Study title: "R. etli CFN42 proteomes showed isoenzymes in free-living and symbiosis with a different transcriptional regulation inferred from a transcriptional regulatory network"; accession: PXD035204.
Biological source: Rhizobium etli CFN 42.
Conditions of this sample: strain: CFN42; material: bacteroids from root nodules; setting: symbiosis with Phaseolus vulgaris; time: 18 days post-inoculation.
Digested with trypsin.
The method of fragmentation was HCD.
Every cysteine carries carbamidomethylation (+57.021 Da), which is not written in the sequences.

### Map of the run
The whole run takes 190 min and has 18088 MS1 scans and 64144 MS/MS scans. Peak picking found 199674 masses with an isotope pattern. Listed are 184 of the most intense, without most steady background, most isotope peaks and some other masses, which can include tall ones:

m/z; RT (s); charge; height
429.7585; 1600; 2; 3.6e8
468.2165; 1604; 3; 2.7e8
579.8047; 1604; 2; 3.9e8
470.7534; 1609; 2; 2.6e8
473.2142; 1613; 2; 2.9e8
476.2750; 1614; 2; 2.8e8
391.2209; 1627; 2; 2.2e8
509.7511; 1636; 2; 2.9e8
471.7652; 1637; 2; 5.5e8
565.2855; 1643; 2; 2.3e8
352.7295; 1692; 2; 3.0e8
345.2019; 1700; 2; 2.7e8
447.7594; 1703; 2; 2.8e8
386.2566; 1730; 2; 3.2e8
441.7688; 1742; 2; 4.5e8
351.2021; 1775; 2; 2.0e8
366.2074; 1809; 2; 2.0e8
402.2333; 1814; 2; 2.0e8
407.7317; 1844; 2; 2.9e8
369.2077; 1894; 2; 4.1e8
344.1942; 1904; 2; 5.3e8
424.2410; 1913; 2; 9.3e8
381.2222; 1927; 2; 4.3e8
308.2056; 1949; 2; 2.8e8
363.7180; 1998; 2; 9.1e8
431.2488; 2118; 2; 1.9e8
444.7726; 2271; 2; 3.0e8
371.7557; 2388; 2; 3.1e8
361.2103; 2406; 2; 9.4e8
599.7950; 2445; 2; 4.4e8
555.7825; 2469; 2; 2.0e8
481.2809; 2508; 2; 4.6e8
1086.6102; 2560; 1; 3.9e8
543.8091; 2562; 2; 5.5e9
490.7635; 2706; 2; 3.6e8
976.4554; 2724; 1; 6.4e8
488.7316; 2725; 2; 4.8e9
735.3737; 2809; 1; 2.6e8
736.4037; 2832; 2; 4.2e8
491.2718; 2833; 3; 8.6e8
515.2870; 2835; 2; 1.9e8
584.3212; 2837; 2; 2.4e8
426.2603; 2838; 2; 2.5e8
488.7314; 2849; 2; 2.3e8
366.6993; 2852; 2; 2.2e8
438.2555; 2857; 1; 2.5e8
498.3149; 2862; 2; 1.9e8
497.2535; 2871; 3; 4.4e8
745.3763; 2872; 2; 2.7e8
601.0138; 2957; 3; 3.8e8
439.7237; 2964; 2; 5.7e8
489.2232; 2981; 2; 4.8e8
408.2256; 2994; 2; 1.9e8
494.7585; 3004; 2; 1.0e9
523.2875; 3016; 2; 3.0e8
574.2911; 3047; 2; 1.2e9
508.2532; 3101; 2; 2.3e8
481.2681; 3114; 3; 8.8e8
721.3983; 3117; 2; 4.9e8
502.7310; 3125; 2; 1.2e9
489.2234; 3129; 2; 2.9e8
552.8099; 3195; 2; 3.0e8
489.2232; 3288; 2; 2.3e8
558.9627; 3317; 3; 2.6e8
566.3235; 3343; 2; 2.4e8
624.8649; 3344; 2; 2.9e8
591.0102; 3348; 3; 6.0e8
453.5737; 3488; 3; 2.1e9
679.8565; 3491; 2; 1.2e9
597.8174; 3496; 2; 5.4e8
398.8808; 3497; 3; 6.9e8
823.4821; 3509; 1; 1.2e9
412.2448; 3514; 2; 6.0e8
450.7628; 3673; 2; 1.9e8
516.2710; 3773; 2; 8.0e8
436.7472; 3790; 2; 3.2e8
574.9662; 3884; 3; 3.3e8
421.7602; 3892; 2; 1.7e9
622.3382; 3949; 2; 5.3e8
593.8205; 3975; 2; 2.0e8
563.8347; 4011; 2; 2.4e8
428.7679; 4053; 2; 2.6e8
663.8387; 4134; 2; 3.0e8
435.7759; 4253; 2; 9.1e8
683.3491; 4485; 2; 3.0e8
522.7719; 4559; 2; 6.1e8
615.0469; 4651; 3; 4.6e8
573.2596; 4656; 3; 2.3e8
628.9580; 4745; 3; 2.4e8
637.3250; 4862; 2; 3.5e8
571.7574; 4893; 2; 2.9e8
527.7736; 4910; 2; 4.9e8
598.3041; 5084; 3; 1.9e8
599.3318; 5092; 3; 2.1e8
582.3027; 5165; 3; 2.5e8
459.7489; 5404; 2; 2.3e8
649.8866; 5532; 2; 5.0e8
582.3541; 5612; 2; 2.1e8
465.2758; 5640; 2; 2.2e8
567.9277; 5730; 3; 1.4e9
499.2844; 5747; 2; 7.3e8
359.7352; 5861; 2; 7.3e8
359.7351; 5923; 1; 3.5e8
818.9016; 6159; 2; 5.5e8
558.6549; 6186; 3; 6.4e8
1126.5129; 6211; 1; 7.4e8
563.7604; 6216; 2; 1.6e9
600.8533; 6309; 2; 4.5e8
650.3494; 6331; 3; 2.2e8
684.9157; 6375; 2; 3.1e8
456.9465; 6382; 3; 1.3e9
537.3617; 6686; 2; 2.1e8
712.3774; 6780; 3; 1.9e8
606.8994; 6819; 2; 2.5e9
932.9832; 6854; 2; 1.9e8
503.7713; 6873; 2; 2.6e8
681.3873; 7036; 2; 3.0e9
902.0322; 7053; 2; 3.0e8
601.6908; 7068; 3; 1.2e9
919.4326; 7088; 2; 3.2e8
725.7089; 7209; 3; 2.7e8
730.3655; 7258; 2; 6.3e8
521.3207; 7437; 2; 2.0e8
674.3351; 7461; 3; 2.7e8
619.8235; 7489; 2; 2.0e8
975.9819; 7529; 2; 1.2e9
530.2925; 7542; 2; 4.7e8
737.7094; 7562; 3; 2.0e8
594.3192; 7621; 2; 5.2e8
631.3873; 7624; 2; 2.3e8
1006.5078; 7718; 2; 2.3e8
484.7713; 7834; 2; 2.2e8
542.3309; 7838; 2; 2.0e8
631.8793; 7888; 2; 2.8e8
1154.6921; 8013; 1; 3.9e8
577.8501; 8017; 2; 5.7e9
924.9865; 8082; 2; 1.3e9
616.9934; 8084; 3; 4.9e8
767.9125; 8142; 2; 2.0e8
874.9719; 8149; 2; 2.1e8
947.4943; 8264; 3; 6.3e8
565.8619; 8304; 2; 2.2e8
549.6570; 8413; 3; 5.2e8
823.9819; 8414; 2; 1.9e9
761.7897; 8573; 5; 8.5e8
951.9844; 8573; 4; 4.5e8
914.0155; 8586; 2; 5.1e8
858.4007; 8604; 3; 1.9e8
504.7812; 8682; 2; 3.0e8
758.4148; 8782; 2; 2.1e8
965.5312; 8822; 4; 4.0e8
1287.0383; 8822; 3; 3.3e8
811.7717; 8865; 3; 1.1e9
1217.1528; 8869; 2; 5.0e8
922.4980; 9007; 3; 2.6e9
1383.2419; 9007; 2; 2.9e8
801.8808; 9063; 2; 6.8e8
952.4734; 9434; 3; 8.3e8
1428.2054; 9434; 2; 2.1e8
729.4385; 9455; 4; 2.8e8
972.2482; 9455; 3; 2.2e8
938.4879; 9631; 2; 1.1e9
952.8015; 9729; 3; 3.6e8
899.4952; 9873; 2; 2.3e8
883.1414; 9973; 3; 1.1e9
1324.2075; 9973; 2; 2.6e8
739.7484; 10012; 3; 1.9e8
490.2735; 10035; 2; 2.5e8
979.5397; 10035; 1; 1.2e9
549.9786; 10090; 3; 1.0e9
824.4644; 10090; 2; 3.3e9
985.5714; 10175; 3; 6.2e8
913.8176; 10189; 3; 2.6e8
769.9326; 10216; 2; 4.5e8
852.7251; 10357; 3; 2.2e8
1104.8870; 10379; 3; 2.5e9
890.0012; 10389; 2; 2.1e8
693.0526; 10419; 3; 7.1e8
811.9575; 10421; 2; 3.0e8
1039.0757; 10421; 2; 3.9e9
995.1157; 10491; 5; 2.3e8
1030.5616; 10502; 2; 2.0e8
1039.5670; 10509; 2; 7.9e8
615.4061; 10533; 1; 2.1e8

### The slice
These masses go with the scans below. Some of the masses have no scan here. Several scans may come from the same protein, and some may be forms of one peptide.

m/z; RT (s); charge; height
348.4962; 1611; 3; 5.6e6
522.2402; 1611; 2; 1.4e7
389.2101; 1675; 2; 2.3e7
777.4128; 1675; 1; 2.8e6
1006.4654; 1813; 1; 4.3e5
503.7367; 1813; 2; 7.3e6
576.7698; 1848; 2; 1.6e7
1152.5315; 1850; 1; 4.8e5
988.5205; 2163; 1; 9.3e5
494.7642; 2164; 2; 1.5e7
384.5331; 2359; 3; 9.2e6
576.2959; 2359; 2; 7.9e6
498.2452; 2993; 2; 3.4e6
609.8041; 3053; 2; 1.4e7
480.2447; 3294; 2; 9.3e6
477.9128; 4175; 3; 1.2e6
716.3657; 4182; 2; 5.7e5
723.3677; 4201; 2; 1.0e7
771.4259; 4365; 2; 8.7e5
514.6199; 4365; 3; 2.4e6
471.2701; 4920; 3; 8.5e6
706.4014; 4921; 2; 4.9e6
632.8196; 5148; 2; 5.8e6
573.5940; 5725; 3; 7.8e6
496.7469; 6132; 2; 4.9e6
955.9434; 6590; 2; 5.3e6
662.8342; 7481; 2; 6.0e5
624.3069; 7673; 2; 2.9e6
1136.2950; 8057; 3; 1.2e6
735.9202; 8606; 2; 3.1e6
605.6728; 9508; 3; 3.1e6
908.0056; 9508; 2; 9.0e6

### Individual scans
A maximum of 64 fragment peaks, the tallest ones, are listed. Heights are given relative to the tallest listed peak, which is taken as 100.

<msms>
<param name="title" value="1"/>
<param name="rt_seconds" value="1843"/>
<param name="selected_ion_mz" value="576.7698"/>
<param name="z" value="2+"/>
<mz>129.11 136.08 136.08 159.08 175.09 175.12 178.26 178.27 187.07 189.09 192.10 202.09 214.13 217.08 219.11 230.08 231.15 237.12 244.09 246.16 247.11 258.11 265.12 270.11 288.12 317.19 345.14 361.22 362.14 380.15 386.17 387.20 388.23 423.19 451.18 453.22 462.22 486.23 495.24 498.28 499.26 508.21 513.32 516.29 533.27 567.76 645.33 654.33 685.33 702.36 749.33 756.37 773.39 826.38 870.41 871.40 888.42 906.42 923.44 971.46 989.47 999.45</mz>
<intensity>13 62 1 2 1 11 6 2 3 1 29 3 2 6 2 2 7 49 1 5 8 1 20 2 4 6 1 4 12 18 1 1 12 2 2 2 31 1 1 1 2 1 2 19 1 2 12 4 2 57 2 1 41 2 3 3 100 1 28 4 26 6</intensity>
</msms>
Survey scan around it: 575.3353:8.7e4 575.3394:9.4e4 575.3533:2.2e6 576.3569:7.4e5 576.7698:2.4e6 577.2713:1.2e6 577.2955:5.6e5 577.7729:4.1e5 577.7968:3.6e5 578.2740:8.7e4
First choice: YTDAGEQAAAR
Match probability: 0.99
Other possibilities: none
From: Hypothetical conserved protein (RHE_CH02340, Q2K7R6)
Annotated peaks: y(9) (888.42); Y immonium (136.08); y(7) (702.36); a(2) (237.12); y(8) (773.39); y(10) (989.47); b(2) (265.12); y(5) (516.29); b(3) (380.15); b(3)-H2O (362.14); y(4) (388.23); y(6) (645.33); y(1) (175.12); b(2)-H2O (247.11); y(3) (317.19); int TD (217.08); y(2) (246.16); int TDA (288.12); y(10)-H2O (971.46); y(9)-NH3 (871.40); y(9)-H2O (870.41); int DA (187.07); int DA-CO (159.08); p-H2O(2+) (567.76); b(4) (451.18); y(5)-NH3 (499.26); y(7)-NH3 (685.33); a(4) (423.19); int TDA-H2O (270.11); int TD-CO (189.09); int TDAG (345.14); y(10)(2+) (495.24); y(10)-H2O(2+) (486.23); int AGEQ (386.17); int EQ (258.11); y(8)(2+) (387.20); int DAG (244.09); b(5) (508.21)

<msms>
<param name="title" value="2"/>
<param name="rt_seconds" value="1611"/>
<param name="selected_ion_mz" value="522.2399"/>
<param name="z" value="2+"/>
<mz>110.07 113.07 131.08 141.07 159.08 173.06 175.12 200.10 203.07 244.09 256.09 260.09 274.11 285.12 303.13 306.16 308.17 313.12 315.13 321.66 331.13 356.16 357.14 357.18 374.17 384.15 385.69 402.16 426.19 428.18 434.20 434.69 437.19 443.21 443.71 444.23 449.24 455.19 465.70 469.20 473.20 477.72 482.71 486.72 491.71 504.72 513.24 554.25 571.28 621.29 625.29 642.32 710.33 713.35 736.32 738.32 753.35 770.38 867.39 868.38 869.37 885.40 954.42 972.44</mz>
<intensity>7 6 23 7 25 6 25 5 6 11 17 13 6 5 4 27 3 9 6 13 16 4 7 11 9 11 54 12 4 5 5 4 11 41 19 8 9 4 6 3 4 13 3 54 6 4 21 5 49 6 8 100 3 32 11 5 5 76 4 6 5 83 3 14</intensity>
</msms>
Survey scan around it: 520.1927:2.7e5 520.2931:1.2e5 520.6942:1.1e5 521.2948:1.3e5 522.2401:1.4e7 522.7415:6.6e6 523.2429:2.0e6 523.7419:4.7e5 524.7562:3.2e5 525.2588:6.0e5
First choice: ASDGAAQHMR
Match probability: 0.99
Other possibilities: none
From: Hypothetical conserved protein (RHE_CH02340, Q2K7R6)
Annotated peaks: y(5) (642.32); y(8) (885.40); y(7) (770.38); y(9)(2+) (486.72); y(7)(2+) (385.69); y(4) (571.28); y(6) (713.35); y(2) (306.16); y(1) (175.12); b(2) (159.08); a(2) (131.08); p-H2O(2+) (513.24); b(3)-H2O (256.09); b(4) (331.13); y(9) (972.44); y(5)(2+) (321.66); y(9)-H2O(2+) (477.72); int SDG (260.09); b(5) (402.16); int DGA (244.09); y(6)(2+) (357.18); b(5)-H2O (384.15); a(5) (374.17); b(4)-H2O (313.12); y(5)-NH3 (625.29); b(2)-H2O (141.07); H immonium (110.07); y(8)-NH3 (868.38); b(3) (274.11); int DGAA (315.13); int SD (203.07); int DG (173.06); b(8) (738.32); b(9) (869.37); y(7)-NH3 (753.35); int AQ (200.10); y(4)-NH3 (554.25); y(8)-H2O(2+) (434.20); y(8)-NH3(2+) (434.69); a(4) (303.13); y(3)-NH3 (426.19); b(6) (473.20); y(8)-H2O (867.39); b(6)-H2O (455.19); y(9)-H2O (954.42); a(8) (710.33)

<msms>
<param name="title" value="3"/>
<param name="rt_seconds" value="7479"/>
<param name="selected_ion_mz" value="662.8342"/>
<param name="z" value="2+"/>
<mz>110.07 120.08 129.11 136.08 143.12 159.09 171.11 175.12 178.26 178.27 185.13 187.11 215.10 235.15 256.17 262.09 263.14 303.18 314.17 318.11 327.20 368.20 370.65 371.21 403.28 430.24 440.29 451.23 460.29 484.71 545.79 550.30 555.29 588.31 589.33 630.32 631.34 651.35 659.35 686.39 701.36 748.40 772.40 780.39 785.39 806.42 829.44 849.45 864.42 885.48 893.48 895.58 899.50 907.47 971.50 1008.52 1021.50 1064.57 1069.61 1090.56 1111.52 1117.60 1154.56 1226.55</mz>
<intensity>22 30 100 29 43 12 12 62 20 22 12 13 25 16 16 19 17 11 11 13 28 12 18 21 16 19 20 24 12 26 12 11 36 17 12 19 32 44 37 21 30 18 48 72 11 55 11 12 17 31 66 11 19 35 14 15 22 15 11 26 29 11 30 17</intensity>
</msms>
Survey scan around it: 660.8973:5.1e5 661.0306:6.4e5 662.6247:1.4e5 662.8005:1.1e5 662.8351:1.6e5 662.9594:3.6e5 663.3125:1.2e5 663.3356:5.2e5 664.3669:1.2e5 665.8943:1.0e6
First choice: GLGGM[Oxidation]IETVFER
Match probability: 0.99
Other possibilities: none
From: Hypothetical conserved protein (RHE_CH02340, Q2K7R6)
Annotated peaks: y(6) (780.39); y(7) (893.48); y(1) (175.12); y(5) (651.35); a(2) (143.12); F immonium (120.08); y(10) (1154.56); y(10)-CH4SO (1090.56); y(3) (451.23); b(10) (1021.50); int GGM[Oxidation] (262.09); b(5)-CH4SO (368.20); b(2) (171.11); y(4) (550.30)

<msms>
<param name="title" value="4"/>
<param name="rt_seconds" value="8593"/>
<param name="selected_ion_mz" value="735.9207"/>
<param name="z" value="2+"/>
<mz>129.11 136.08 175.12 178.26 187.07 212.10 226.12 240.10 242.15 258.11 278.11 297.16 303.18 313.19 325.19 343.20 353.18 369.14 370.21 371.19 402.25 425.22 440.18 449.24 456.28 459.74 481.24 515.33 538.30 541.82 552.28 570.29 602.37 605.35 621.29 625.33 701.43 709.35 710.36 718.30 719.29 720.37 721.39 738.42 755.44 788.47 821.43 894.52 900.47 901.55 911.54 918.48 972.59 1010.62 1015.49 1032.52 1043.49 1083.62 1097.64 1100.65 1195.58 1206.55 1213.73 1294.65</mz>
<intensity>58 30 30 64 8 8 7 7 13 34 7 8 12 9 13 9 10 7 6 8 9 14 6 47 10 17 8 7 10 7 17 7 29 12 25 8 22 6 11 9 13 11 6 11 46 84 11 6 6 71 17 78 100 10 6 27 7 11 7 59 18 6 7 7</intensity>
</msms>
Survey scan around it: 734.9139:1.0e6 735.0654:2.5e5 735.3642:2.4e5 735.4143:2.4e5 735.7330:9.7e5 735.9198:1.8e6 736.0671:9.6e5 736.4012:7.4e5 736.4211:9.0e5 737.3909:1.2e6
First choice: EGALQALSVSLVQR
Match probability: 0.99
Other possibilities: none
From: Hypothetical conserved protein (RHE_CH02340, Q2K7R6)
Annotated peaks: y(9) (972.59); y(7) (788.47); y(8) (901.55); y(10) (1100.65); b(3) (258.11); y(1) (175.12); y(5) (602.37); y(6) (701.43); b(6)-H2O (552.28); int LQ (242.15); y(2) (303.18); y(10)-NH3 (1083.62); b(4)-H2O (353.18); int ALQ (313.19); y(3) (402.25); a(4) (343.20); b(2) (187.07); b(5)-H2O (481.24); b(4) (371.19); y(4) (515.33); b(3)-H2O (240.10); b(6) (570.29); y(11) (1213.73); y(10)-H2O(2+) (541.82); int GALQ (370.21)

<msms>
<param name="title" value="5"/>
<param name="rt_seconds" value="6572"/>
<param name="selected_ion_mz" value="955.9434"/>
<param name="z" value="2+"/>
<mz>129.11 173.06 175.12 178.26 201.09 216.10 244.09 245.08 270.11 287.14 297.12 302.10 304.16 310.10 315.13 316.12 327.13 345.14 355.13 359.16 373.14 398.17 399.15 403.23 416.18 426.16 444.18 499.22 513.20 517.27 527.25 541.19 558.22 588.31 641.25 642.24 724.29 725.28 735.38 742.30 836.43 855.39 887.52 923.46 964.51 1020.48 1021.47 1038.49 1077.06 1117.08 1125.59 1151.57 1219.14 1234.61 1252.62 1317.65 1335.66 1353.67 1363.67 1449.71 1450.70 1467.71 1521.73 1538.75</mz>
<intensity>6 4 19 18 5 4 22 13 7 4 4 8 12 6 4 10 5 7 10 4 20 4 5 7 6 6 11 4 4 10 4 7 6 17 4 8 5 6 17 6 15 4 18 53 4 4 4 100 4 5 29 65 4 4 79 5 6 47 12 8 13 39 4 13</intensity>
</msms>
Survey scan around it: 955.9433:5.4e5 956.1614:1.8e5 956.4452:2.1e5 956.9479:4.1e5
First choice: AGDEANTTIDSTFANVER
Match probability: 0.99
Other possibilities: none
From: Hypothetical conserved protein (RHE_CH02340, Q2K7R6)
Annotated peaks: y(9) (1038.49); y(11) (1252.62); y(10) (1151.57); y(8) (923.46); y(12) (1353.67); y(13) (1467.71); b(3) (244.09); b(4) (373.14); y(1) (175.12); y(5) (588.31); y(6) (735.38); y(7) (836.43); y(14) (1538.75); y(13)-NH3 (1450.70); int DE (245.08); y(2) (304.16); b(5) (444.18); int DEA (316.12); y(4) (517.27); b(4)-H2O (355.13); y(13)-H2O (1449.71); int GDE (302.10); b(7)-NH3 (642.24); b(6)-NH3 (541.19); a(4) (345.14); y(3) (403.23); b(6) (558.22); b(5)-H2O (426.16); y(12)-H2O (1335.66); b(8)-H2O (742.30); a(5) (416.18); int EA (201.09); a(3) (216.10); int EAN (315.13); int GD (173.06); b(9)-H2O (855.39); y(9)-NH3 (1021.47); y(2)-NH3 (287.14); b(7)-H2O (641.25); y(14)-NH3 (1521.73); y(11)-H2O (1234.61); y(9)-H2O (1020.48); int EAN-H2O (297.12)

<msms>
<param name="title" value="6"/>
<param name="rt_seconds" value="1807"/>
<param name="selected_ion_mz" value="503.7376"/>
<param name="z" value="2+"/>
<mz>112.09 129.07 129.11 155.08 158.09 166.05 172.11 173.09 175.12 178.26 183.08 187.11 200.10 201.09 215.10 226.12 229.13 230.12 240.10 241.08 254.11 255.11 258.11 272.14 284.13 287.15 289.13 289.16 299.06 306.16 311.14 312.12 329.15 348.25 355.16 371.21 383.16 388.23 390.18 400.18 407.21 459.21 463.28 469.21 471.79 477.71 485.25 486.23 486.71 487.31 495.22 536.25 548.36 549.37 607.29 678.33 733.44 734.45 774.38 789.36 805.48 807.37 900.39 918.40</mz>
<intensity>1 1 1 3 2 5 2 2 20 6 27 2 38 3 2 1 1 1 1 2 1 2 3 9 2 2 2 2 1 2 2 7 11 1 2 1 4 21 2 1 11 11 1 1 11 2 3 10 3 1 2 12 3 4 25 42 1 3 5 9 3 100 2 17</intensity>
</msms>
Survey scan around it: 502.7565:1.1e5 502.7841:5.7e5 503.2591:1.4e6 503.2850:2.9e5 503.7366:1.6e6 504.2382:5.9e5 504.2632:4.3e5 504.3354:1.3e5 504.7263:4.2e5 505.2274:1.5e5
First choice: AQEAAETMR
Match probability: 0.99
Other possibilities: none
From: Hypothetical conserved protein (RHE_CH02340, Q2K7R6)
Annotated peaks: y(7) (807.37); y(6) (678.33); b(2) (200.10); b(2)-NH3 (183.08); y(5) (607.29); y(1) (175.12); y(8)-NH3 (918.40); y(4) (536.25); y(3) (407.21); b(3) (329.15); y(8)-H2O(2+) (459.21); y(7)-H2O (789.36); b(3)-NH3 (312.12); b(4)-NH3 (383.16); int EA (201.09); int QE (258.11); a(2) (172.11); y(2) (306.16); p-NH3(2+) (495.22); y(1)-NH3 (158.09); b(3)-H2O (311.14); int EA-CO (173.09); y(2)-NH3 (289.13); y(3)-NH3 (390.18); b(4) (400.18); int QE-H2O (240.10); R-NH3 immonium (112.09); int QE-CO (230.12)

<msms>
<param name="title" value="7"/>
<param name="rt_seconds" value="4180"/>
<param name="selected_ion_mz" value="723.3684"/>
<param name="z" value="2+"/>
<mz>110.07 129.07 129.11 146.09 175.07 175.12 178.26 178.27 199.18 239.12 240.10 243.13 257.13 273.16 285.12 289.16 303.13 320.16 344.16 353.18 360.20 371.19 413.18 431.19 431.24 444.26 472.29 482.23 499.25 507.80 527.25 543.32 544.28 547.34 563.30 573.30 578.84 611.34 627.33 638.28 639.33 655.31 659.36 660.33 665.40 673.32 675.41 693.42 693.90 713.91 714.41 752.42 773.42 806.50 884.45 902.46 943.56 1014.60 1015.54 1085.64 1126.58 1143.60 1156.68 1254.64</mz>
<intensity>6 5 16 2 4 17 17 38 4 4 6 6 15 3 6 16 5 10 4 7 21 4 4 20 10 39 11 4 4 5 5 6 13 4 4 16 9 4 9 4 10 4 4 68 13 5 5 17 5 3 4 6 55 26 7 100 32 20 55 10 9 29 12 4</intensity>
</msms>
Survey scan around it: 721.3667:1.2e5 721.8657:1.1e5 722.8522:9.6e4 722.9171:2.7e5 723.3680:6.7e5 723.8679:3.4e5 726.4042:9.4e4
First choice: SSQQLEISEPTAR
Match probability: 0.99
Other possibilities: none
From: Hypothetical conserved protein (RHE_CH02340, Q2K7R6)
Annotated peaks: y(8) (902.46); y(6) (660.33); y(9) (1015.54); y(7) (773.42); y(4) (444.26); y(10) (1143.60); b(4) (431.19); y(1) (175.12); y(5) (573.30); int QQ (257.13); b(5) (544.28); y(10)-NH3 (1126.58); y(11)-H2O(2+) (627.33); int QLE-H2O (353.18); y(8)-H2O (884.45); int LE (243.13); b(3)-H2O (285.12); b(6) (673.32); b(3) (303.13); b(5)-NH3 (527.25); int QLE (371.19); b(4)-H2O (413.18); y(10)-H2O(2+) (563.30); b(6)-H2O (655.31); int QQLE (499.25); b(2) (175.07); int SQQ (344.16); y(11)-NH3 (1254.64)

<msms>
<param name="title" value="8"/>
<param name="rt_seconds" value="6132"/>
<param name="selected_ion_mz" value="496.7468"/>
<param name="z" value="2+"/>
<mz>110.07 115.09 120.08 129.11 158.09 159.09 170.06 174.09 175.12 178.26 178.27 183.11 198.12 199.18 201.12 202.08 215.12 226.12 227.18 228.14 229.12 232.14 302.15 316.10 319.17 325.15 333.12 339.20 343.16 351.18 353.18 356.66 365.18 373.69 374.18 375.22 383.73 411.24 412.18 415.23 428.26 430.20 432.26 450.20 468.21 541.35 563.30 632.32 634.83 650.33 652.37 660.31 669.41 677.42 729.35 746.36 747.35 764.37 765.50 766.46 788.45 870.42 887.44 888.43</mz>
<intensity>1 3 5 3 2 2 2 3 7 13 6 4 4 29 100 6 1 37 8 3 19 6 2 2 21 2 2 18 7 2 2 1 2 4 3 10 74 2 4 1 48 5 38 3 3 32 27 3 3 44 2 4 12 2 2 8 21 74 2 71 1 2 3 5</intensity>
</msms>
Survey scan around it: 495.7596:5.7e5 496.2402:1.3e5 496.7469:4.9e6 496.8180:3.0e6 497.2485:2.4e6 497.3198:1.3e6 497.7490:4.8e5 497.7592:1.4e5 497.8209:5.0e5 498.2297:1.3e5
First choice: DLNSMLSGR
Match probability: 0.99
Other possibilities: none
From: Hypothetical conserved protein (RHE_CH02340, Q2K7R6)
Annotated peaks: a(2) (201.12); y(7) (764.37); y(6) (650.33); y(4) (432.26); y(5) (563.30); y(7)-NH3 (747.35); y(3) (319.17); b(2) (229.12); y(7)-H2O (746.36); y(1) (175.12); b(3) (343.16); y(2) (232.14); int NS (202.08); b(4) (430.20); b(4)-H2O (412.18); y(7)-H2O(2+) (373.69); y(6)-H2O (632.32); int NS-CO (174.09); y(7)-NH3(2+) (374.18); int LN (228.14); y(3)-NH3 (302.15); int NSM (333.12); b(3)-H2O (325.15); y(1)-NH3 (158.09); y(4)-NH3 (415.23); y(2)-NH3 (215.12)
Likely interfering peptide: IIPQIPVGR, 2+, precursor 496.82. Ions: b(2) (227.18); y(4) (428.26); y(5) (541.35); y(6) (669.41); y(7) (766.46)

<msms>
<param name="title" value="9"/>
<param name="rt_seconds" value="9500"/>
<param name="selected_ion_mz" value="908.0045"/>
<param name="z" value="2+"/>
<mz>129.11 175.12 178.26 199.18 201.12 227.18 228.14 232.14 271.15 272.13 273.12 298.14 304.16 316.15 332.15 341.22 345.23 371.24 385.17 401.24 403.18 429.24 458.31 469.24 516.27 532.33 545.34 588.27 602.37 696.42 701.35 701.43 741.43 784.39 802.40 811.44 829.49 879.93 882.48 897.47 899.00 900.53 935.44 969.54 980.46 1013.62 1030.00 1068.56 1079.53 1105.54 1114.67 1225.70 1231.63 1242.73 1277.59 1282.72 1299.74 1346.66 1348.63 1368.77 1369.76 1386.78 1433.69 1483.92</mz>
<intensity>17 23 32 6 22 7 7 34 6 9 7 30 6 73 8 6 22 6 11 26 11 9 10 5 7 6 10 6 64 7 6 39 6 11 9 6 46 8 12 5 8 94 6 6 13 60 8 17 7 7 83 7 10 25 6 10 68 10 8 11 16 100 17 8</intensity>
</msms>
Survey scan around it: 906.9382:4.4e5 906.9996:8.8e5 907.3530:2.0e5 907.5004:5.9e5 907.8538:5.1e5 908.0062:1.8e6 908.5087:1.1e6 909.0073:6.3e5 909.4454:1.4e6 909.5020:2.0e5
First choice: LSDISGQTLAQVGSIIGR
Match probability: 0.99
Other possibilities: none
From: Hypothetical conserved protein (RHE_CH02340, Q2K7R6)
Annotated peaks: y(14) (1386.78); y(9) (900.53); y(11) (1114.67); b(3) (316.15); y(13) (1299.74); y(6) (602.37); y(10) (1013.62); y(8) (829.49); y(7) (701.43); y(2) (232.14); b(3)-H2O (298.14); a(4) (401.24); y(12) (1242.73); y(1) (175.12); y(3) (345.23); b(2) (201.12); y(14)-NH3 (1369.76); int SDIS (403.18); y(14)-H2O (1368.77); b(8)-H2O (784.39); y(5) (545.34); y(13)-NH3 (1282.72); y(4) (458.31); b(4) (429.24); b(8) (802.40); p-H2O(2+) (899.00); b(5) (516.27); int QV (228.14); y(12)-NH3 (1225.70); int SGQ (273.12); b(7) (701.35); y(15)-H2O(2+) (741.43); b(9)-H2O (897.47)
Likely interfering peptide: LLLNIVVGGSPAELAGDGIHLEHDER, 3+, precursor 908.82. Ions: b(2) (227.18); y(2) (304.16); y(7) (935.44); y(9) (1105.54); y(11) (1277.59); y(12) (1348.63)

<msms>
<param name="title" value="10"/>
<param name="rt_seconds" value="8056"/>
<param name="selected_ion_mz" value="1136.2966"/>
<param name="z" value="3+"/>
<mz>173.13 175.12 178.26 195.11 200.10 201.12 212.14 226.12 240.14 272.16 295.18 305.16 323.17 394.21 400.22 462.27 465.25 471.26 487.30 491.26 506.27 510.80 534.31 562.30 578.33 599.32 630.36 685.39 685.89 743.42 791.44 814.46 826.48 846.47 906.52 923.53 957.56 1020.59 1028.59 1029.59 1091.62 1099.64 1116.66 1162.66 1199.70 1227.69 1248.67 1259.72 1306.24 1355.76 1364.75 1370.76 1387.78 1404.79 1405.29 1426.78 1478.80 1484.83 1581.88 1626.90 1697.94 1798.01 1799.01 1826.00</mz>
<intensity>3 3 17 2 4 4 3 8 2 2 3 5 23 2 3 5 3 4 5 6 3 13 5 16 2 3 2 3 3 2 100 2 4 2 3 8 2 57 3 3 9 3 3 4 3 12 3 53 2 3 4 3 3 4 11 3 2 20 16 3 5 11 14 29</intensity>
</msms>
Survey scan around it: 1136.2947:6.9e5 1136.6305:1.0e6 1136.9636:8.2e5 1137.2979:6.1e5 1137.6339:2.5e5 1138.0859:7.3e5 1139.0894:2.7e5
First choice: SLAQAQPTPRPTPPIAAQPPQPAAPPPIEAAGLR
Match probability: 0.99
Other possibilities: none
From: Hypothetical conserved protein (RHE_CH02340, Q2K7R6)
Annotated peaks: y(16)(2+) (791.44); y(10) (1020.59); y(13) (1259.72); b(18) (1826.00); int QPP (323.17); y(15) (1484.83); y(16) (1581.88); int PPQPAA (562.30); a(18) 13C (1799.01); y(10)(2+) (510.80); y(28)(2+) 13C (1405.29); a(18) (1798.01); y(11) (1091.62); y(9) (923.53); int QP (226.12); int PPQPA (491.26); y(9)(2+) (462.27); y(5) (487.30); b(17) (1697.94); y(28)(2+) (1404.79); y(8) (826.48); int AQ (200.10); y(12) (1162.66); b(5) (471.26); b(2) (201.12); b(4) (400.22); y(1) (175.12); y(14)-H2O(2+) 13C (685.89); b(12) (1248.67); b(6) (599.32); y(14)-NH3 (1370.76); y(14)-H2O(2+) (685.39); y(14) (1387.78); int PQPAA (465.25); a(2) (173.13); b(16) (1626.90); int PP (195.11); y(13)(2+) (630.36); b(3) (272.16); int PPIAAQ (578.33); int PAA (240.14); y(17)-H2O(2+) (846.47); int AQPP (394.21)

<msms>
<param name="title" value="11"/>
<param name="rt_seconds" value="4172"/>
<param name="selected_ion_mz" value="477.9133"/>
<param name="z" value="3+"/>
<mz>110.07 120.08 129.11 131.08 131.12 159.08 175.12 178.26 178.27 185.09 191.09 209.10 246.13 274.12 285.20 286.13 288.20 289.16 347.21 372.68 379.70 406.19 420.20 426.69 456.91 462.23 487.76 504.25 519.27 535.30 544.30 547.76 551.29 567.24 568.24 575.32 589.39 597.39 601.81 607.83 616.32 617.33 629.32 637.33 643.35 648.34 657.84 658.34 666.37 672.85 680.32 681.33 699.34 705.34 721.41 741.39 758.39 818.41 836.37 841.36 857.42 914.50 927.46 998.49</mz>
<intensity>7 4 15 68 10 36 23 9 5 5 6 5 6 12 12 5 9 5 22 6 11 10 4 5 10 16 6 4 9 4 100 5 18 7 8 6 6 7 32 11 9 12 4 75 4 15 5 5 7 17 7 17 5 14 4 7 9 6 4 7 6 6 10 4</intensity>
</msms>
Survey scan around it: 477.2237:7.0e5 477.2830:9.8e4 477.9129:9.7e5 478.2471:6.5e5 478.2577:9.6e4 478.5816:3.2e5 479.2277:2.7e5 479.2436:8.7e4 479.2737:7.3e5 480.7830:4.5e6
First choice: SAADIRNELDATR
Match probability: 0.99
Other possibilities: none
From: Hypothetical conserved protein (RHE_CH02340, Q2K7R6)
Annotated peaks: y(9)(2+) (544.30); y(11)(2+) (637.33); a(2) (131.08); b(2) (159.08); y(10)(2+) (601.81); y(1) (175.12); y(3) (347.21); y(12)(2+) (672.85); y(4) (462.23); y(8)(2+) (487.76); y(5) (575.32); b(8) (857.42); y(7) (818.41); b(8)-H2O(2+) (420.20); y(9)-H2O(2+) (535.30); b(12)(2+) (629.32)

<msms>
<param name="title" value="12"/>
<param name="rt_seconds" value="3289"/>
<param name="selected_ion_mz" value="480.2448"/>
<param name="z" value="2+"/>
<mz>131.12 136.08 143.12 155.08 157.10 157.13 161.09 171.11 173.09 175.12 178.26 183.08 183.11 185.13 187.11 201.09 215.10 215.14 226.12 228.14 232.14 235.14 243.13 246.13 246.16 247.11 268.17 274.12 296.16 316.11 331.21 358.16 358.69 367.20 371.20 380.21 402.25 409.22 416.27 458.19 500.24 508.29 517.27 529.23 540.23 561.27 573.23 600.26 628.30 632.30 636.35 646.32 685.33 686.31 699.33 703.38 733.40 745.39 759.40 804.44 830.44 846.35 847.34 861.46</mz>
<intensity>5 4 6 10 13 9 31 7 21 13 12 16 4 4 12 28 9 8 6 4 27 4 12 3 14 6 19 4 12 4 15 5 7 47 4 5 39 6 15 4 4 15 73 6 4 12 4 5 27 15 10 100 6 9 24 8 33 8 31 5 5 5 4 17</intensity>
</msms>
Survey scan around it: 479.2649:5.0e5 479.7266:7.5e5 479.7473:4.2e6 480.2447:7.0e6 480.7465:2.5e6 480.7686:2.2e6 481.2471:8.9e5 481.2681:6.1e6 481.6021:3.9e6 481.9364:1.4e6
First choice: EAIEDAVGR
Match probability: 0.99
Other possibilities: none
From: Hypothetical conserved protein (RHE_CH02340, Q2K7R6)
Annotated peaks: y(6) (646.32); y(5) (517.27); y(4) (402.25); y(7) (759.40); b(2) (201.09); y(6)-H2O (628.30); y(2) (232.14); a(2) (173.09); b(2)-H2O (183.08); y(3) (331.21); y(1) (175.12); int VG (157.10); int IE (243.13); b(3)-H2O (296.16); int AI-CO (157.13); int IE-CO (215.14); int AV (171.11); int AV-CO (143.12); y(7)(2+) (380.21); int IED (358.16); y(8) (830.44); int AVG (228.14); int AI (185.13); b(5)-H2O (540.23); y(7)-H2O(2+) (371.20); int EDA (316.11)

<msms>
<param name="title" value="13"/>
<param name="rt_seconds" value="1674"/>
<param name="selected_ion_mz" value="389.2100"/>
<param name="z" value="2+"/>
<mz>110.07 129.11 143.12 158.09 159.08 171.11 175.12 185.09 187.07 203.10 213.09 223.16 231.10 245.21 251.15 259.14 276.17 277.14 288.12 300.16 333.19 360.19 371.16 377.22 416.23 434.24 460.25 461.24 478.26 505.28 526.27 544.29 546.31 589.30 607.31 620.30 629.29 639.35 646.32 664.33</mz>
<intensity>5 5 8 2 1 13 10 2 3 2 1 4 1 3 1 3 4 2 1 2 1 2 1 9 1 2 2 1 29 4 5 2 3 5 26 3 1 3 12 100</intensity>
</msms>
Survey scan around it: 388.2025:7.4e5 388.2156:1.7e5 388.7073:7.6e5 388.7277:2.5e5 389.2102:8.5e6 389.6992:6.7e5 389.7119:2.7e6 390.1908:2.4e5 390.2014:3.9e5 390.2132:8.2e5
First choice: LGETTTR
Match probability: 0.99
Other possibilities: none
From: Hypothetical conserved protein (RHE_CH02340, Q2K7R6)
Annotated peaks: y(6) (664.33); y(4) (478.26); y(5) (607.31); b(2) (171.11); y(6)-H2O (646.32); y(1) (175.12); y(3) (377.22); a(2) (143.12); y(5)-H2O (589.30); y(2) (276.17); y(2)-NH3 (259.14); int GE (187.07); int TT (203.10); int TT-H2O (185.09); y(3)-NH3 (360.19); y(1)-NH3 (158.09); b(3) (300.16); y(4)-H2O (460.25); int GET (288.12); y(4)-NH3 (461.24); int GE-CO (159.08); int ET-H2O (213.09); int ET (231.10)

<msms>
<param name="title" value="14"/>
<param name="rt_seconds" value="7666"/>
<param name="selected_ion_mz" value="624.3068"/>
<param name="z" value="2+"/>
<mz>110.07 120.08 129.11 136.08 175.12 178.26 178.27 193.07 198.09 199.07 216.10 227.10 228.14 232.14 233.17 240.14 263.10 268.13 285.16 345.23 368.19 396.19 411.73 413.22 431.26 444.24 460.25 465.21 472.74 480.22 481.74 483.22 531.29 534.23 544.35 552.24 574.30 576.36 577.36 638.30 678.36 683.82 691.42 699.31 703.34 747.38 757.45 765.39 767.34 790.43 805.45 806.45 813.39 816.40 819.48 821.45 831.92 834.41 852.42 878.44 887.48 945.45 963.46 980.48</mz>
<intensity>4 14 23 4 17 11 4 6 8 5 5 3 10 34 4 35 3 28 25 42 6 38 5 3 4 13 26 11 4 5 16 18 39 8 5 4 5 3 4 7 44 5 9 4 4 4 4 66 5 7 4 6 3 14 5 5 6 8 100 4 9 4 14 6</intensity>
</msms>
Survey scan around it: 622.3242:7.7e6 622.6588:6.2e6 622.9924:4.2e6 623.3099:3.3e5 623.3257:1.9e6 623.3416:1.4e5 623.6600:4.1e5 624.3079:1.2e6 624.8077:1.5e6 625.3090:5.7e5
First choice: [Gln->pyro-Glu]-QGVQSSFADIGR
Match probability: 0.99
Other possibilities: none
From: Hypothetical conserved protein (RHE_CH02340, Q2K7R6)
Annotated peaks: y(8) (852.42); y(7) (765.39); y(6) (678.36); y(3) (345.23); y(5) (531.29); b(4) (396.19); a(3) (240.14); y(2) (232.14); b(3) (268.13); y(4) (460.25); int GVQ (285.16); b(5) (483.22); y(1) (175.12); y(9)-H2O(2+) (481.74); y(9)-NH3 (963.46); F immonium (120.08); b(5)-H2O (465.21); int VQ (228.14); y(8)-H2O (834.41); int QS-H2O (198.09); a(4) (368.19); y(9) (980.48); int QS (216.10); b(6)-H2O (552.24); y(7)-H2O (747.38); b(7)-H2O (699.31)

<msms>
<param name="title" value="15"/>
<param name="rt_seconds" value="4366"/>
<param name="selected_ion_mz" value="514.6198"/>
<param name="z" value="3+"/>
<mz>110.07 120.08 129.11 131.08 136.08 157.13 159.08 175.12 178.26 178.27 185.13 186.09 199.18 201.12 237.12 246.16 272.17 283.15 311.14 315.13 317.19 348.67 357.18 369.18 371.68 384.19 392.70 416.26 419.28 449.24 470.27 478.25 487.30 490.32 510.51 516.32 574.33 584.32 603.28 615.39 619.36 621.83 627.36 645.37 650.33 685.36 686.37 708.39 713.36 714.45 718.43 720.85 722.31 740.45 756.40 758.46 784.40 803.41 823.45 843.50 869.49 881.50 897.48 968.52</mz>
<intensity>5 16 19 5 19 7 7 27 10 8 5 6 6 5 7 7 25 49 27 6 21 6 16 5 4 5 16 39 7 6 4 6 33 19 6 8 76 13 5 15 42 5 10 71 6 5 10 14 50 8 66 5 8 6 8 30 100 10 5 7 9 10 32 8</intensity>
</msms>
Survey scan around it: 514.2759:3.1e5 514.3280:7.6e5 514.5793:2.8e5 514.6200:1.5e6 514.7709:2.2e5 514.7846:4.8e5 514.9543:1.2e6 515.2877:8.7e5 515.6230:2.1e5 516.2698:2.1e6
First choice: LRAENEALASAVAAR
Match probability: 0.99
Other possibilities: none
From: Hypothetical conserved protein (RHE_CH02340, Q2K7R6)
Annotated peaks: b(7) (784.40); y(6) (574.33); y(7) (645.37); b(6) (713.36); y(4) (416.26); y(5) (487.30); b(8) (897.48); y(8) (758.46); y(1) (175.12); y(3) (317.19); b(7)(2+) (392.70); b(6)(2+) (357.18); b(5) (584.32); y(7)-H2O (627.36); a(8) (869.49); b(9) (968.52); a(7) (756.40); y(2) (246.16); int AL-CO (157.13); int AS (159.08); int AEN (315.13); y(8)-H2O (740.45); b(6)-NH3(2+) (348.67); b(8)(2+) (449.24); b(7)-NH3(2+) (384.19); int AL (185.13); int AS-CO (131.08); a(6) (685.36); b(4) (470.27)

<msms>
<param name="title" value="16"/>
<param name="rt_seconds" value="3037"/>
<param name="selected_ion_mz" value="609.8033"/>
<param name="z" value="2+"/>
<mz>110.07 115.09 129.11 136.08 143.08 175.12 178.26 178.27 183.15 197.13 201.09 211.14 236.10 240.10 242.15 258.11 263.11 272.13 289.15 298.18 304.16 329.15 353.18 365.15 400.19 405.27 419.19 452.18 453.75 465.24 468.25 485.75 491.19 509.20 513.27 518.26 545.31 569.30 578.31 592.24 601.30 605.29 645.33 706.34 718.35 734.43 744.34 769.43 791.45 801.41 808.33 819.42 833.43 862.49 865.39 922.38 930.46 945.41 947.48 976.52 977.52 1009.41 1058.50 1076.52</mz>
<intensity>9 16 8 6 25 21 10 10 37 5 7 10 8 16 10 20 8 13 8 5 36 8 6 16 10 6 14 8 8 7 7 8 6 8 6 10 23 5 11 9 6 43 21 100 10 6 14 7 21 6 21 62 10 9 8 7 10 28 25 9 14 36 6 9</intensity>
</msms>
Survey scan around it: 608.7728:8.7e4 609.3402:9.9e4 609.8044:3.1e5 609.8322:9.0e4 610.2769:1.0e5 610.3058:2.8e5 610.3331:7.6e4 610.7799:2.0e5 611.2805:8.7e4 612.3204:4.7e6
First choice: AAEQLTSVDER
Match probability: 0.99
Other possibilities: none
From: Hypothetical conserved protein (RHE_CH02340, Q2K7R6)
Annotated peaks: y(6) (706.34); y(7) (819.42); y(5) (605.29); y(2) (304.16); b(2) (143.08); y(8) (947.48); y(1) (175.12); int EQ (258.11); int EQ-H2O (240.10); a(2) (115.09); y(3) (419.19); b(3) (272.13); b(4) (400.19); y(4) (518.26); y(8)-NH3 (930.46); int QL (242.15); y(9) (1076.52); int AEQ (329.15); int AE (201.09); y(8)-H2O(2+) (465.24); b(5) (513.27); y(7)-H2O (801.41)

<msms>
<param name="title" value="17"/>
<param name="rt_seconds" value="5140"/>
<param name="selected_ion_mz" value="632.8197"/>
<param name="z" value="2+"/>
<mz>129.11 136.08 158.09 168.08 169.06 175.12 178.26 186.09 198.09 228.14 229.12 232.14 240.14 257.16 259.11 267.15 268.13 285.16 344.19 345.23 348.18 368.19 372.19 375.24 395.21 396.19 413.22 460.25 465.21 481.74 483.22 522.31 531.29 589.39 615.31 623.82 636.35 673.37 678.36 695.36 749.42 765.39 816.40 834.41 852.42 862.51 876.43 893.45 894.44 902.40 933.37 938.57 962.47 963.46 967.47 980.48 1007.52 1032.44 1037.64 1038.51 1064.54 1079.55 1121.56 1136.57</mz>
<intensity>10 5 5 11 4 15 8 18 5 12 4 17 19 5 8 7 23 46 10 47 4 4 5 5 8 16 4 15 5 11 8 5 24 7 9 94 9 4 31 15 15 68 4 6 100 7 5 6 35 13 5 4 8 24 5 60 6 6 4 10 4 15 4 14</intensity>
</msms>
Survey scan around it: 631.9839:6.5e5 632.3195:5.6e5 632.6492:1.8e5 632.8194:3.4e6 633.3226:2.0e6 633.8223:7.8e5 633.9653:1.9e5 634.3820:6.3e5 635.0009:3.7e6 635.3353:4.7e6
Relative to scan 14, the neutral mass is about 17.03 Da heavier. Shared peaks include that scan's y(2), y(3), y(4), y(5), y(6), y(7), y(8) and y(9). Shifted by that mass: scan 14's b(3) to 285.16, b(4) to 413.22.
First choice: QGVQSSFADIGR
Match probability: 0.99
Other possibilities: none
From: Hypothetical conserved protein (RHE_CH02340, Q2K7R6)
Annotated peaks: y(8) (852.42); p-H2O(2+) (623.82); y(7) (765.39); y(9) (980.48); y(3) (345.23); b(3) (285.16); y(6) (678.36); y(9)-NH3 (963.46); y(5) (531.29); b(3)-NH3 (268.13); b(2) (186.09); y(2) (232.14); b(4)-NH3 (396.19); y(1) (175.12); y(10) (1079.55); y(4) (460.25); y(11) (1136.57); b(9)-H2O (902.40); int VQ (228.14); y(9)-H2O(2+) (481.74); b(2)-H2O (168.08); b(4)-H2O (395.21); y(9)-H2O (962.47); b(5)-NH3 (483.22); b(3)-H2O (267.15); y(8)-H2O (834.41); a(3) (257.16); a(2) (158.09); int GVQS (372.19); b(4) (413.22); int DI (229.12); b(2)-NH3 (169.06)

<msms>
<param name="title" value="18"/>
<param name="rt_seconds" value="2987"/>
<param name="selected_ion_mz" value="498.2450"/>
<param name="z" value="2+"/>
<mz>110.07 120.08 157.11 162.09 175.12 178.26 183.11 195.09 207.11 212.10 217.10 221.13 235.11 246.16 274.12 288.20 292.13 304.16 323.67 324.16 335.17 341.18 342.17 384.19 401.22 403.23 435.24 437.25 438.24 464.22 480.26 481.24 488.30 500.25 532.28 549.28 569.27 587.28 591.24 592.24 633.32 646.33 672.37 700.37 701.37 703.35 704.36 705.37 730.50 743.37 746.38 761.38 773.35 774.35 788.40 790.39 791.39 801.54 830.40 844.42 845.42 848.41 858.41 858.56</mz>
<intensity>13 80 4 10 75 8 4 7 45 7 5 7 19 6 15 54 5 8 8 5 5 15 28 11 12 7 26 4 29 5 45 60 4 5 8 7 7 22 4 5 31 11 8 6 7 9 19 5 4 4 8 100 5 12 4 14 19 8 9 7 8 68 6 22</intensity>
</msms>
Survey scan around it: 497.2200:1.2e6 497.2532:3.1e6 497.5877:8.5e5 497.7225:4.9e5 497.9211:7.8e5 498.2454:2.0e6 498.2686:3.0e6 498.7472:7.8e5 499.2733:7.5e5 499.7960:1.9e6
First choice: FSGATEDIR
Match probability: 0.99
Other possibilities: none
From: Hypothetical conserved protein (RHE_CH02340, Q2K7R6)
Annotated peaks: y(7) (761.38); F immonium (120.08); y(1) (175.12); y(8) (848.41); y(2) (288.20); a(2) (207.11); y(5) (633.32); y(6) (704.36); b(2) (235.11); b(3)-H2O (274.12); y(8)-H2O (830.40); y(4) (532.28); y(3) (403.23); b(3) (292.13); b(2)-H2O (217.10); b(5) (464.22); y(7)-H2O (743.37); y(1)-H2O (157.11)

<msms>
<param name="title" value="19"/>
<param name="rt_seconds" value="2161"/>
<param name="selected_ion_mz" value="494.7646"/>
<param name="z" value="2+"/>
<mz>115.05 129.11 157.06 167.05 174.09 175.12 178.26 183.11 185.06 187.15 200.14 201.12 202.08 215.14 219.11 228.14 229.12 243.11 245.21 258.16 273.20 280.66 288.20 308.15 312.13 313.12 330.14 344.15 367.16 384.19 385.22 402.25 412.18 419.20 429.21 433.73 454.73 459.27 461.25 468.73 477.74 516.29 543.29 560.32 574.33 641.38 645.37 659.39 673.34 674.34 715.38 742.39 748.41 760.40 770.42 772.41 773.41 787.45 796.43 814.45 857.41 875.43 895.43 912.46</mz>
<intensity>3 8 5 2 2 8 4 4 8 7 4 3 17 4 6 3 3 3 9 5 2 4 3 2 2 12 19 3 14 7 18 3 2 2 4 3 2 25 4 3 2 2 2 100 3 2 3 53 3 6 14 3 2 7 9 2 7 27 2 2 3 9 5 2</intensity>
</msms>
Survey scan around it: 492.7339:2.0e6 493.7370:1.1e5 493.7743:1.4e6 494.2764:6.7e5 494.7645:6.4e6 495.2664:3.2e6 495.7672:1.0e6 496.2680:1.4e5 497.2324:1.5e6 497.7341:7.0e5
First choice: SNQVTGNLR
Match probability: 0.99
Other possibilities: none
From: Hypothetical conserved protein (RHE_CH02340, Q2K7R6)
Annotated peaks: y(5) (560.32); y(6) (659.39); y(7) (787.45); y(4) (459.27); b(3) (330.14); y(3)-NH3 (385.22); b(2) (202.08); b(3)-NH3 (313.12); y(7)-NH3 (770.42); y(1) (175.12); b(2)-NH3 (185.06); b(4) (429.21); int VT-H2O (183.11); int QV-CO (200.14); y(5)(2+) (280.66); int NQ (243.11); int VT (201.12); y(2) (288.20); int QV (228.14); y(3) (402.25); y(5)-NH3 (543.29); a(2) (174.09); b(3)-H2O (312.13); b(4)-NH3 (412.18); y(6)-H2O (641.38)
Likely interfering peptide: IDDALNATR, 2+, precursor 494.76. Ions: b(2) (229.12); b(3) (344.15); y(4) (461.25); y(5) (574.33); y(6) (645.37); y(7) (760.40); y(8) (875.43)

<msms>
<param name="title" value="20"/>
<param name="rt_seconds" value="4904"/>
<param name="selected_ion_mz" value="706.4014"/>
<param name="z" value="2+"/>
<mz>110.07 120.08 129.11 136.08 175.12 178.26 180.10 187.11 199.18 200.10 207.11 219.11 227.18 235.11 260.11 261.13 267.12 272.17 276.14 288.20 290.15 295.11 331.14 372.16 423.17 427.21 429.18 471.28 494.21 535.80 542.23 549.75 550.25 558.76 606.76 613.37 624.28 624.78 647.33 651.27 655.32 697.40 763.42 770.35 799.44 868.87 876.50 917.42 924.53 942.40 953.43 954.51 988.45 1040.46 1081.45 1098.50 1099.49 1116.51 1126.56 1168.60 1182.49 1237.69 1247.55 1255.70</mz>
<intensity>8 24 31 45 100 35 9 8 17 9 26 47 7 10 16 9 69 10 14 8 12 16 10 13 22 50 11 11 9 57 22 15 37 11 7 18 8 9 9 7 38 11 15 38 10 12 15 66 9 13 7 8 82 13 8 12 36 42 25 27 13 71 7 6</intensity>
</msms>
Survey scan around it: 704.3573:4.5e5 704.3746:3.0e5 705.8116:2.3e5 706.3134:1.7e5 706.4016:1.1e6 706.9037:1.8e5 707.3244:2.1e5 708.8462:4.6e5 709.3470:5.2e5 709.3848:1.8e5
First choice: ILDETARPIIDR
Match probability: 0.90
Other possibilities: none
From: Hypothetical conserved protein (RHE_CH02340, Q2K7R6)
Annotated peaks: y(1) (175.12); b(11) (1237.69); y(9)(2+) (535.80); y(10)-NH3 (1168.60); y(5) (613.37); a(2) (199.18); y(2) (290.15); p-H2O(2+) (697.40); y(8)(2+) (471.28); b(7) (799.44); y(8)-NH3 (924.53); b(2) (227.18)
Likely interfering peptide: YMQAFDIDHDR, 2+, precursor 705.81. Ions: b(2) (295.11); b(3) (423.17); y(3) (427.21); b(4) (494.21); y(4) (542.23); y(5) (655.32); y(6) (770.35); y(7) (917.42); y(8) (988.45); y(9) (1116.51); y(10) (1247.55)

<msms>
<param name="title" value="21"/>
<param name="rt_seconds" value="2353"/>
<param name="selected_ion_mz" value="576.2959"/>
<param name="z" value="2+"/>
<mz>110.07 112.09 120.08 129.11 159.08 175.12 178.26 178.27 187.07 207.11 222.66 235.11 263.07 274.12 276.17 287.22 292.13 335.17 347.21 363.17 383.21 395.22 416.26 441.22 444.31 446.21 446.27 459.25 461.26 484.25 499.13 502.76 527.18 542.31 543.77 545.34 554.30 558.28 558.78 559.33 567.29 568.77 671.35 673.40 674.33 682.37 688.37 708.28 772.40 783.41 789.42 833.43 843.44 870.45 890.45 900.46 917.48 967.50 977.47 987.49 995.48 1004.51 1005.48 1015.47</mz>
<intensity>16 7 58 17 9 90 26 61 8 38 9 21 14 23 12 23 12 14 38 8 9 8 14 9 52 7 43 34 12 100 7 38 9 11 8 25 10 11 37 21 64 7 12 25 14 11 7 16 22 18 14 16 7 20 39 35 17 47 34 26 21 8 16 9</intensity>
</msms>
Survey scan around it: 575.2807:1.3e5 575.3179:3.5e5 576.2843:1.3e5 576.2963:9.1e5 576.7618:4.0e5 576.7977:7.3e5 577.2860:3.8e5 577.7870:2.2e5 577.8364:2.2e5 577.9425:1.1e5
Compared with scan 18, this peptide measures about 156.10 Da heavier. Shared peaks include scan 18's b(2), b(3) and y(1). Shifted by that mass: that scan's y(2) to 444.31 (y(3) here), y(3) to 559.33 (y(4) here), y(4) to 688.37 (y(5) here), y(5) to 789.42 (y(6) here), y(7) to 917.48 (y(8) here).
First choice: FSGATEDIRR
Match probability: 0.99
Other possibilities: none
From: Hypothetical conserved protein (RHE_CH02340, Q2K7R6)
Annotated peaks: y(1) (175.12); p-H2O(2+) (567.29); F immonium (120.08); y(3) (444.31); y(9)(2+) (502.76); a(2) (207.11); y(8)-NH3 (900.46); y(8)(2+) (459.25); b(9) (977.47); y(9)-NH3 (987.49); b(3)-H2O (274.12); y(6)-NH3 (772.40); y(4) (559.33); b(2) (235.11); y(8) (917.48); b(7) (708.28); y(6) (789.42); a(4) (335.17); b(3) (292.13); y(5)-NH3 (671.35); y(4)-NH3 (542.31); y(6)(2+) (395.22); y(9) (1004.51); b(4) (363.17); R-NH3 immonium (112.09); y(7)-NH3 (843.44); y(5) (688.37); b(5)-H2O (446.21)
Likely interfering peptide: M[Oxidation]DGCQVVATR, 2+, precursor 576.76. Ions: b(2) (263.07); y(2) (276.17); y(3) (347.21); y(4) (446.27); y(5) (545.34); y(6) (673.40); y(7) (833.43); y(8) (890.45); y(9) (1005.48)

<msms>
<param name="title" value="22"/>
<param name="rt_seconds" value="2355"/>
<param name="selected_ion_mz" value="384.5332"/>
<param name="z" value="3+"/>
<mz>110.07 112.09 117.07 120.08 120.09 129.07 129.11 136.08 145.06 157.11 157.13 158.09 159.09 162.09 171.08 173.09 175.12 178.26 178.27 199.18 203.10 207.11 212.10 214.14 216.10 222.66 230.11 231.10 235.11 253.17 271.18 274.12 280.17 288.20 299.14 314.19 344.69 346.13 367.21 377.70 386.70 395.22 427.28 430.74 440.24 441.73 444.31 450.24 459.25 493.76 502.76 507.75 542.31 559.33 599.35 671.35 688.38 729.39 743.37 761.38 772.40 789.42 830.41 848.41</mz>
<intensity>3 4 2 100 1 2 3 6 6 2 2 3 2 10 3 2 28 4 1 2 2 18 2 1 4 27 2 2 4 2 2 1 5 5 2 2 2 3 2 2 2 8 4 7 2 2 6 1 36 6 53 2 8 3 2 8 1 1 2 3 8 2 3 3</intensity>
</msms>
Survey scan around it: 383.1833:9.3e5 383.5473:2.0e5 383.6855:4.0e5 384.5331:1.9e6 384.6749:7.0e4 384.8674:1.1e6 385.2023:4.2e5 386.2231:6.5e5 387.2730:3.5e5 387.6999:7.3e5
The same neutral mass as scan 21, in a different charge state and at about the same time. Shared peaks include scan 21's y(1), y(3), y(4), y(5), y(6), y(6)(2+), y(8)(2+) and y(9)(2+).
First choice: FSGATEDIRR
Match probability: 0.99
Other possibilities: none
From: Hypothetical conserved protein (RHE_CH02340, Q2K7R6)
Annotated peaks: F immonium (120.08); y(9)(2+) (502.76); y(8)(2+) (459.25); y(1) (175.12); y(3)(2+) (222.66); a(2) (207.11); y(6)-NH3 (772.40); y(4)-NH3 (542.31); y(6)(2+) (395.22); y(5)-NH3 (671.35); y(7)(2+) (430.74); int SG (145.06); y(9)-H2O(2+) (493.76); y(3) (444.31); y(4)(2+) (280.17); y(3)-NH3 (427.28); int SGA (216.10); b(2) (235.11); R-NH3 immonium (112.09); y(4) (559.33); int TED (346.13); y(1)-NH3 (158.09); y(2)-NH3 (314.19); int TE (231.10); y(6) (789.42); int GAT (230.11); int TE-CO (203.10); int SG-CO (117.07); int GA (129.07); int AT (173.09); int GAT-H2O (212.10); y(1)-H2O (157.11); y(5)(2+) (344.69); y(6)-NH3(2+) (386.70); y(8)-H2O(2+) (450.24); y(3)-NH3(2+) (214.14); b(3)-H2O (274.12); y(5) (688.38)

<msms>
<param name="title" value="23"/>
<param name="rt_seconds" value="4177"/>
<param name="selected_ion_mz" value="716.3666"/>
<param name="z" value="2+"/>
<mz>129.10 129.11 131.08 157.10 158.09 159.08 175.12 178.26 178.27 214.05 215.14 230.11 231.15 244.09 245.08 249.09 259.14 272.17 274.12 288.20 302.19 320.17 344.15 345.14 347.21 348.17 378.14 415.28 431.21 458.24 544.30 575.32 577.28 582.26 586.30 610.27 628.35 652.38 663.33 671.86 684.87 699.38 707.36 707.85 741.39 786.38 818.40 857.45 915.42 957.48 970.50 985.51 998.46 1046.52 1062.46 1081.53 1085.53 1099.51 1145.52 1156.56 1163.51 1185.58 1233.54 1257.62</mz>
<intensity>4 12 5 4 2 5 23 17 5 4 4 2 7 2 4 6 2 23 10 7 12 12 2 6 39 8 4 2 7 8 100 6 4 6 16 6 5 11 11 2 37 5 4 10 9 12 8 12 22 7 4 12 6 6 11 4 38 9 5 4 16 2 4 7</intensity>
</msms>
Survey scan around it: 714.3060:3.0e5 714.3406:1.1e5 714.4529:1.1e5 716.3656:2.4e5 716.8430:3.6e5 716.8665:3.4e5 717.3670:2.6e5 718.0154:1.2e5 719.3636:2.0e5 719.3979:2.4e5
Same neutral mass as scan 11, in a different charge state and at about the same time. Recurring here: scan 11's b(2), y(1), y(3), y(5), y(7) and y(9)(2+).
First choice: SAADIRNELDATR
Match probability: 0.99
Other possibilities: none
From: Hypothetical conserved protein (RHE_CH02340, Q2K7R6)
Annotated peaks: y(9)(2+) (544.30); y(3) (347.21); b(10) (1085.53); y(1) (175.12); p-NH3(2+) (707.85); y(7) (818.40); b(12) (1257.62); y(8)-NH3 (957.48); y(5) (575.32); b(4) (345.14); a(2) (131.08); b(2) (159.08); p-H2O(2+) (707.36); b(9) (970.50); b(11) (1156.56); y(2)-NH3 (259.14); y(10)-NH3 (1185.58); b(3) (230.11); int NE (244.09); y(1)-NH3 (158.09)

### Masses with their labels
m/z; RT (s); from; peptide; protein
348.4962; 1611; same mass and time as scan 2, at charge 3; ASDGAAQHMR; Hypothetical conserved protein (Q2K7R6)
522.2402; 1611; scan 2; ASDGAAQHMR; Hypothetical conserved protein (Q2K7R6)
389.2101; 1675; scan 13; LGETTTR; Hypothetical conserved protein (Q2K7R6)
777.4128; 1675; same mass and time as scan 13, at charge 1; LGETTTR; Hypothetical conserved protein (Q2K7R6)
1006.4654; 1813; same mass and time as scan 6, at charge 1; AQEAAETMR; Hypothetical conserved protein (Q2K7R6)
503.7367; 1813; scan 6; AQEAAETMR; Hypothetical conserved protein (Q2K7R6)
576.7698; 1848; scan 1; YTDAGEQAAAR; Hypothetical conserved protein (Q2K7R6)
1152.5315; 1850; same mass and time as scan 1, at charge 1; YTDAGEQAAAR; Hypothetical conserved protein (Q2K7R6)
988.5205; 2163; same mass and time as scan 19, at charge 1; SNQVTGNLR; Hypothetical conserved protein (Q2K7R6)
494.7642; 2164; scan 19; SNQVTGNLR; Hypothetical conserved protein (Q2K7R6)
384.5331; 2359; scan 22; FSGATEDIRR; Hypothetical conserved protein (Q2K7R6)
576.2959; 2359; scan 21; FSGATEDIRR; Hypothetical conserved protein (Q2K7R6)
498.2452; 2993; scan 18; FSGATEDIR; Hypothetical conserved protein (Q2K7R6)
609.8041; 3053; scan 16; AAEQLTSVDER; Hypothetical conserved protein (Q2K7R6)
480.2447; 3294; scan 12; EAIEDAVGR; Hypothetical conserved protein (Q2K7R6)
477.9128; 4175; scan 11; SAADIRNELDATR; Hypothetical conserved protein (Q2K7R6)
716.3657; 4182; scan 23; SAADIRNELDATR; Hypothetical conserved protein (Q2K7R6)
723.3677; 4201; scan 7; SSQQLEISEPTAR; Hypothetical conserved protein (Q2K7R6)
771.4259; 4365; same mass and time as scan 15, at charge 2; LRAENEALASAVAAR; Hypothetical conserved protein (Q2K7R6)
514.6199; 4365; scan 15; LRAENEALASAVAAR; Hypothetical conserved protein (Q2K7R6)
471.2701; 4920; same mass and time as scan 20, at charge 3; ILDETARPIIDR; Hypothetical conserved protein (Q2K7R6)
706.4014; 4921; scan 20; ILDETARPIIDR; Hypothetical conserved protein (Q2K7R6)
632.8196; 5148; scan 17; QGVQSSFADIGR; Hypothetical conserved protein (Q2K7R6)
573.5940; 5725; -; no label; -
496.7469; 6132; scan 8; DLNSMLSGR; Hypothetical conserved protein (Q2K7R6)
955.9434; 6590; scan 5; AGDEANTTIDSTFANVER; Hypothetical conserved protein (Q2K7R6)
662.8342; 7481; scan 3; GLGGM[Oxidation]IETVFER; Hypothetical conserved protein (Q2K7R6)
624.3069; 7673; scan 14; [Gln->pyro-Glu]-QGVQSSFADIGR; Hypothetical conserved protein (Q2K7R6)
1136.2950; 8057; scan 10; SLAQAQPTPRPTPPIAAQPPQPAAPPPIEAAGLR; Hypothetical conserved protein (Q2K7R6)
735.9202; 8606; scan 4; EGALQALSVSLVQR; Hypothetical conserved protein (Q2K7R6)
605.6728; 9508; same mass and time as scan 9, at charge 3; LSDISGQTLAQVGSIIGR; Hypothetical conserved protein (Q2K7R6)
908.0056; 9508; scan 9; LSDISGQTLAQVGSIIGR; Hypothetical conserved protein (Q2K7R6)

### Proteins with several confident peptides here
- Scans 1, 2, 3, 4, 5, 6, 7, 8, 9, 10, 11, 12, 13, 14, 15, 16, 17, 18, 19, 20, 21, 22 and 23: 20 peptides of Hypothetical conserved protein (RHE_CH02340, Q2K7R6). These scans cover residues 1675-1683, 1690-1712, 1724-1738, 1778-1795, 1821-1838, 1868-1881, 1891-1902, 1907-1927, 1936-1944, 1950-1967, 1997-2006, 2011-2042 and 2084-2130 of its 2324 residues.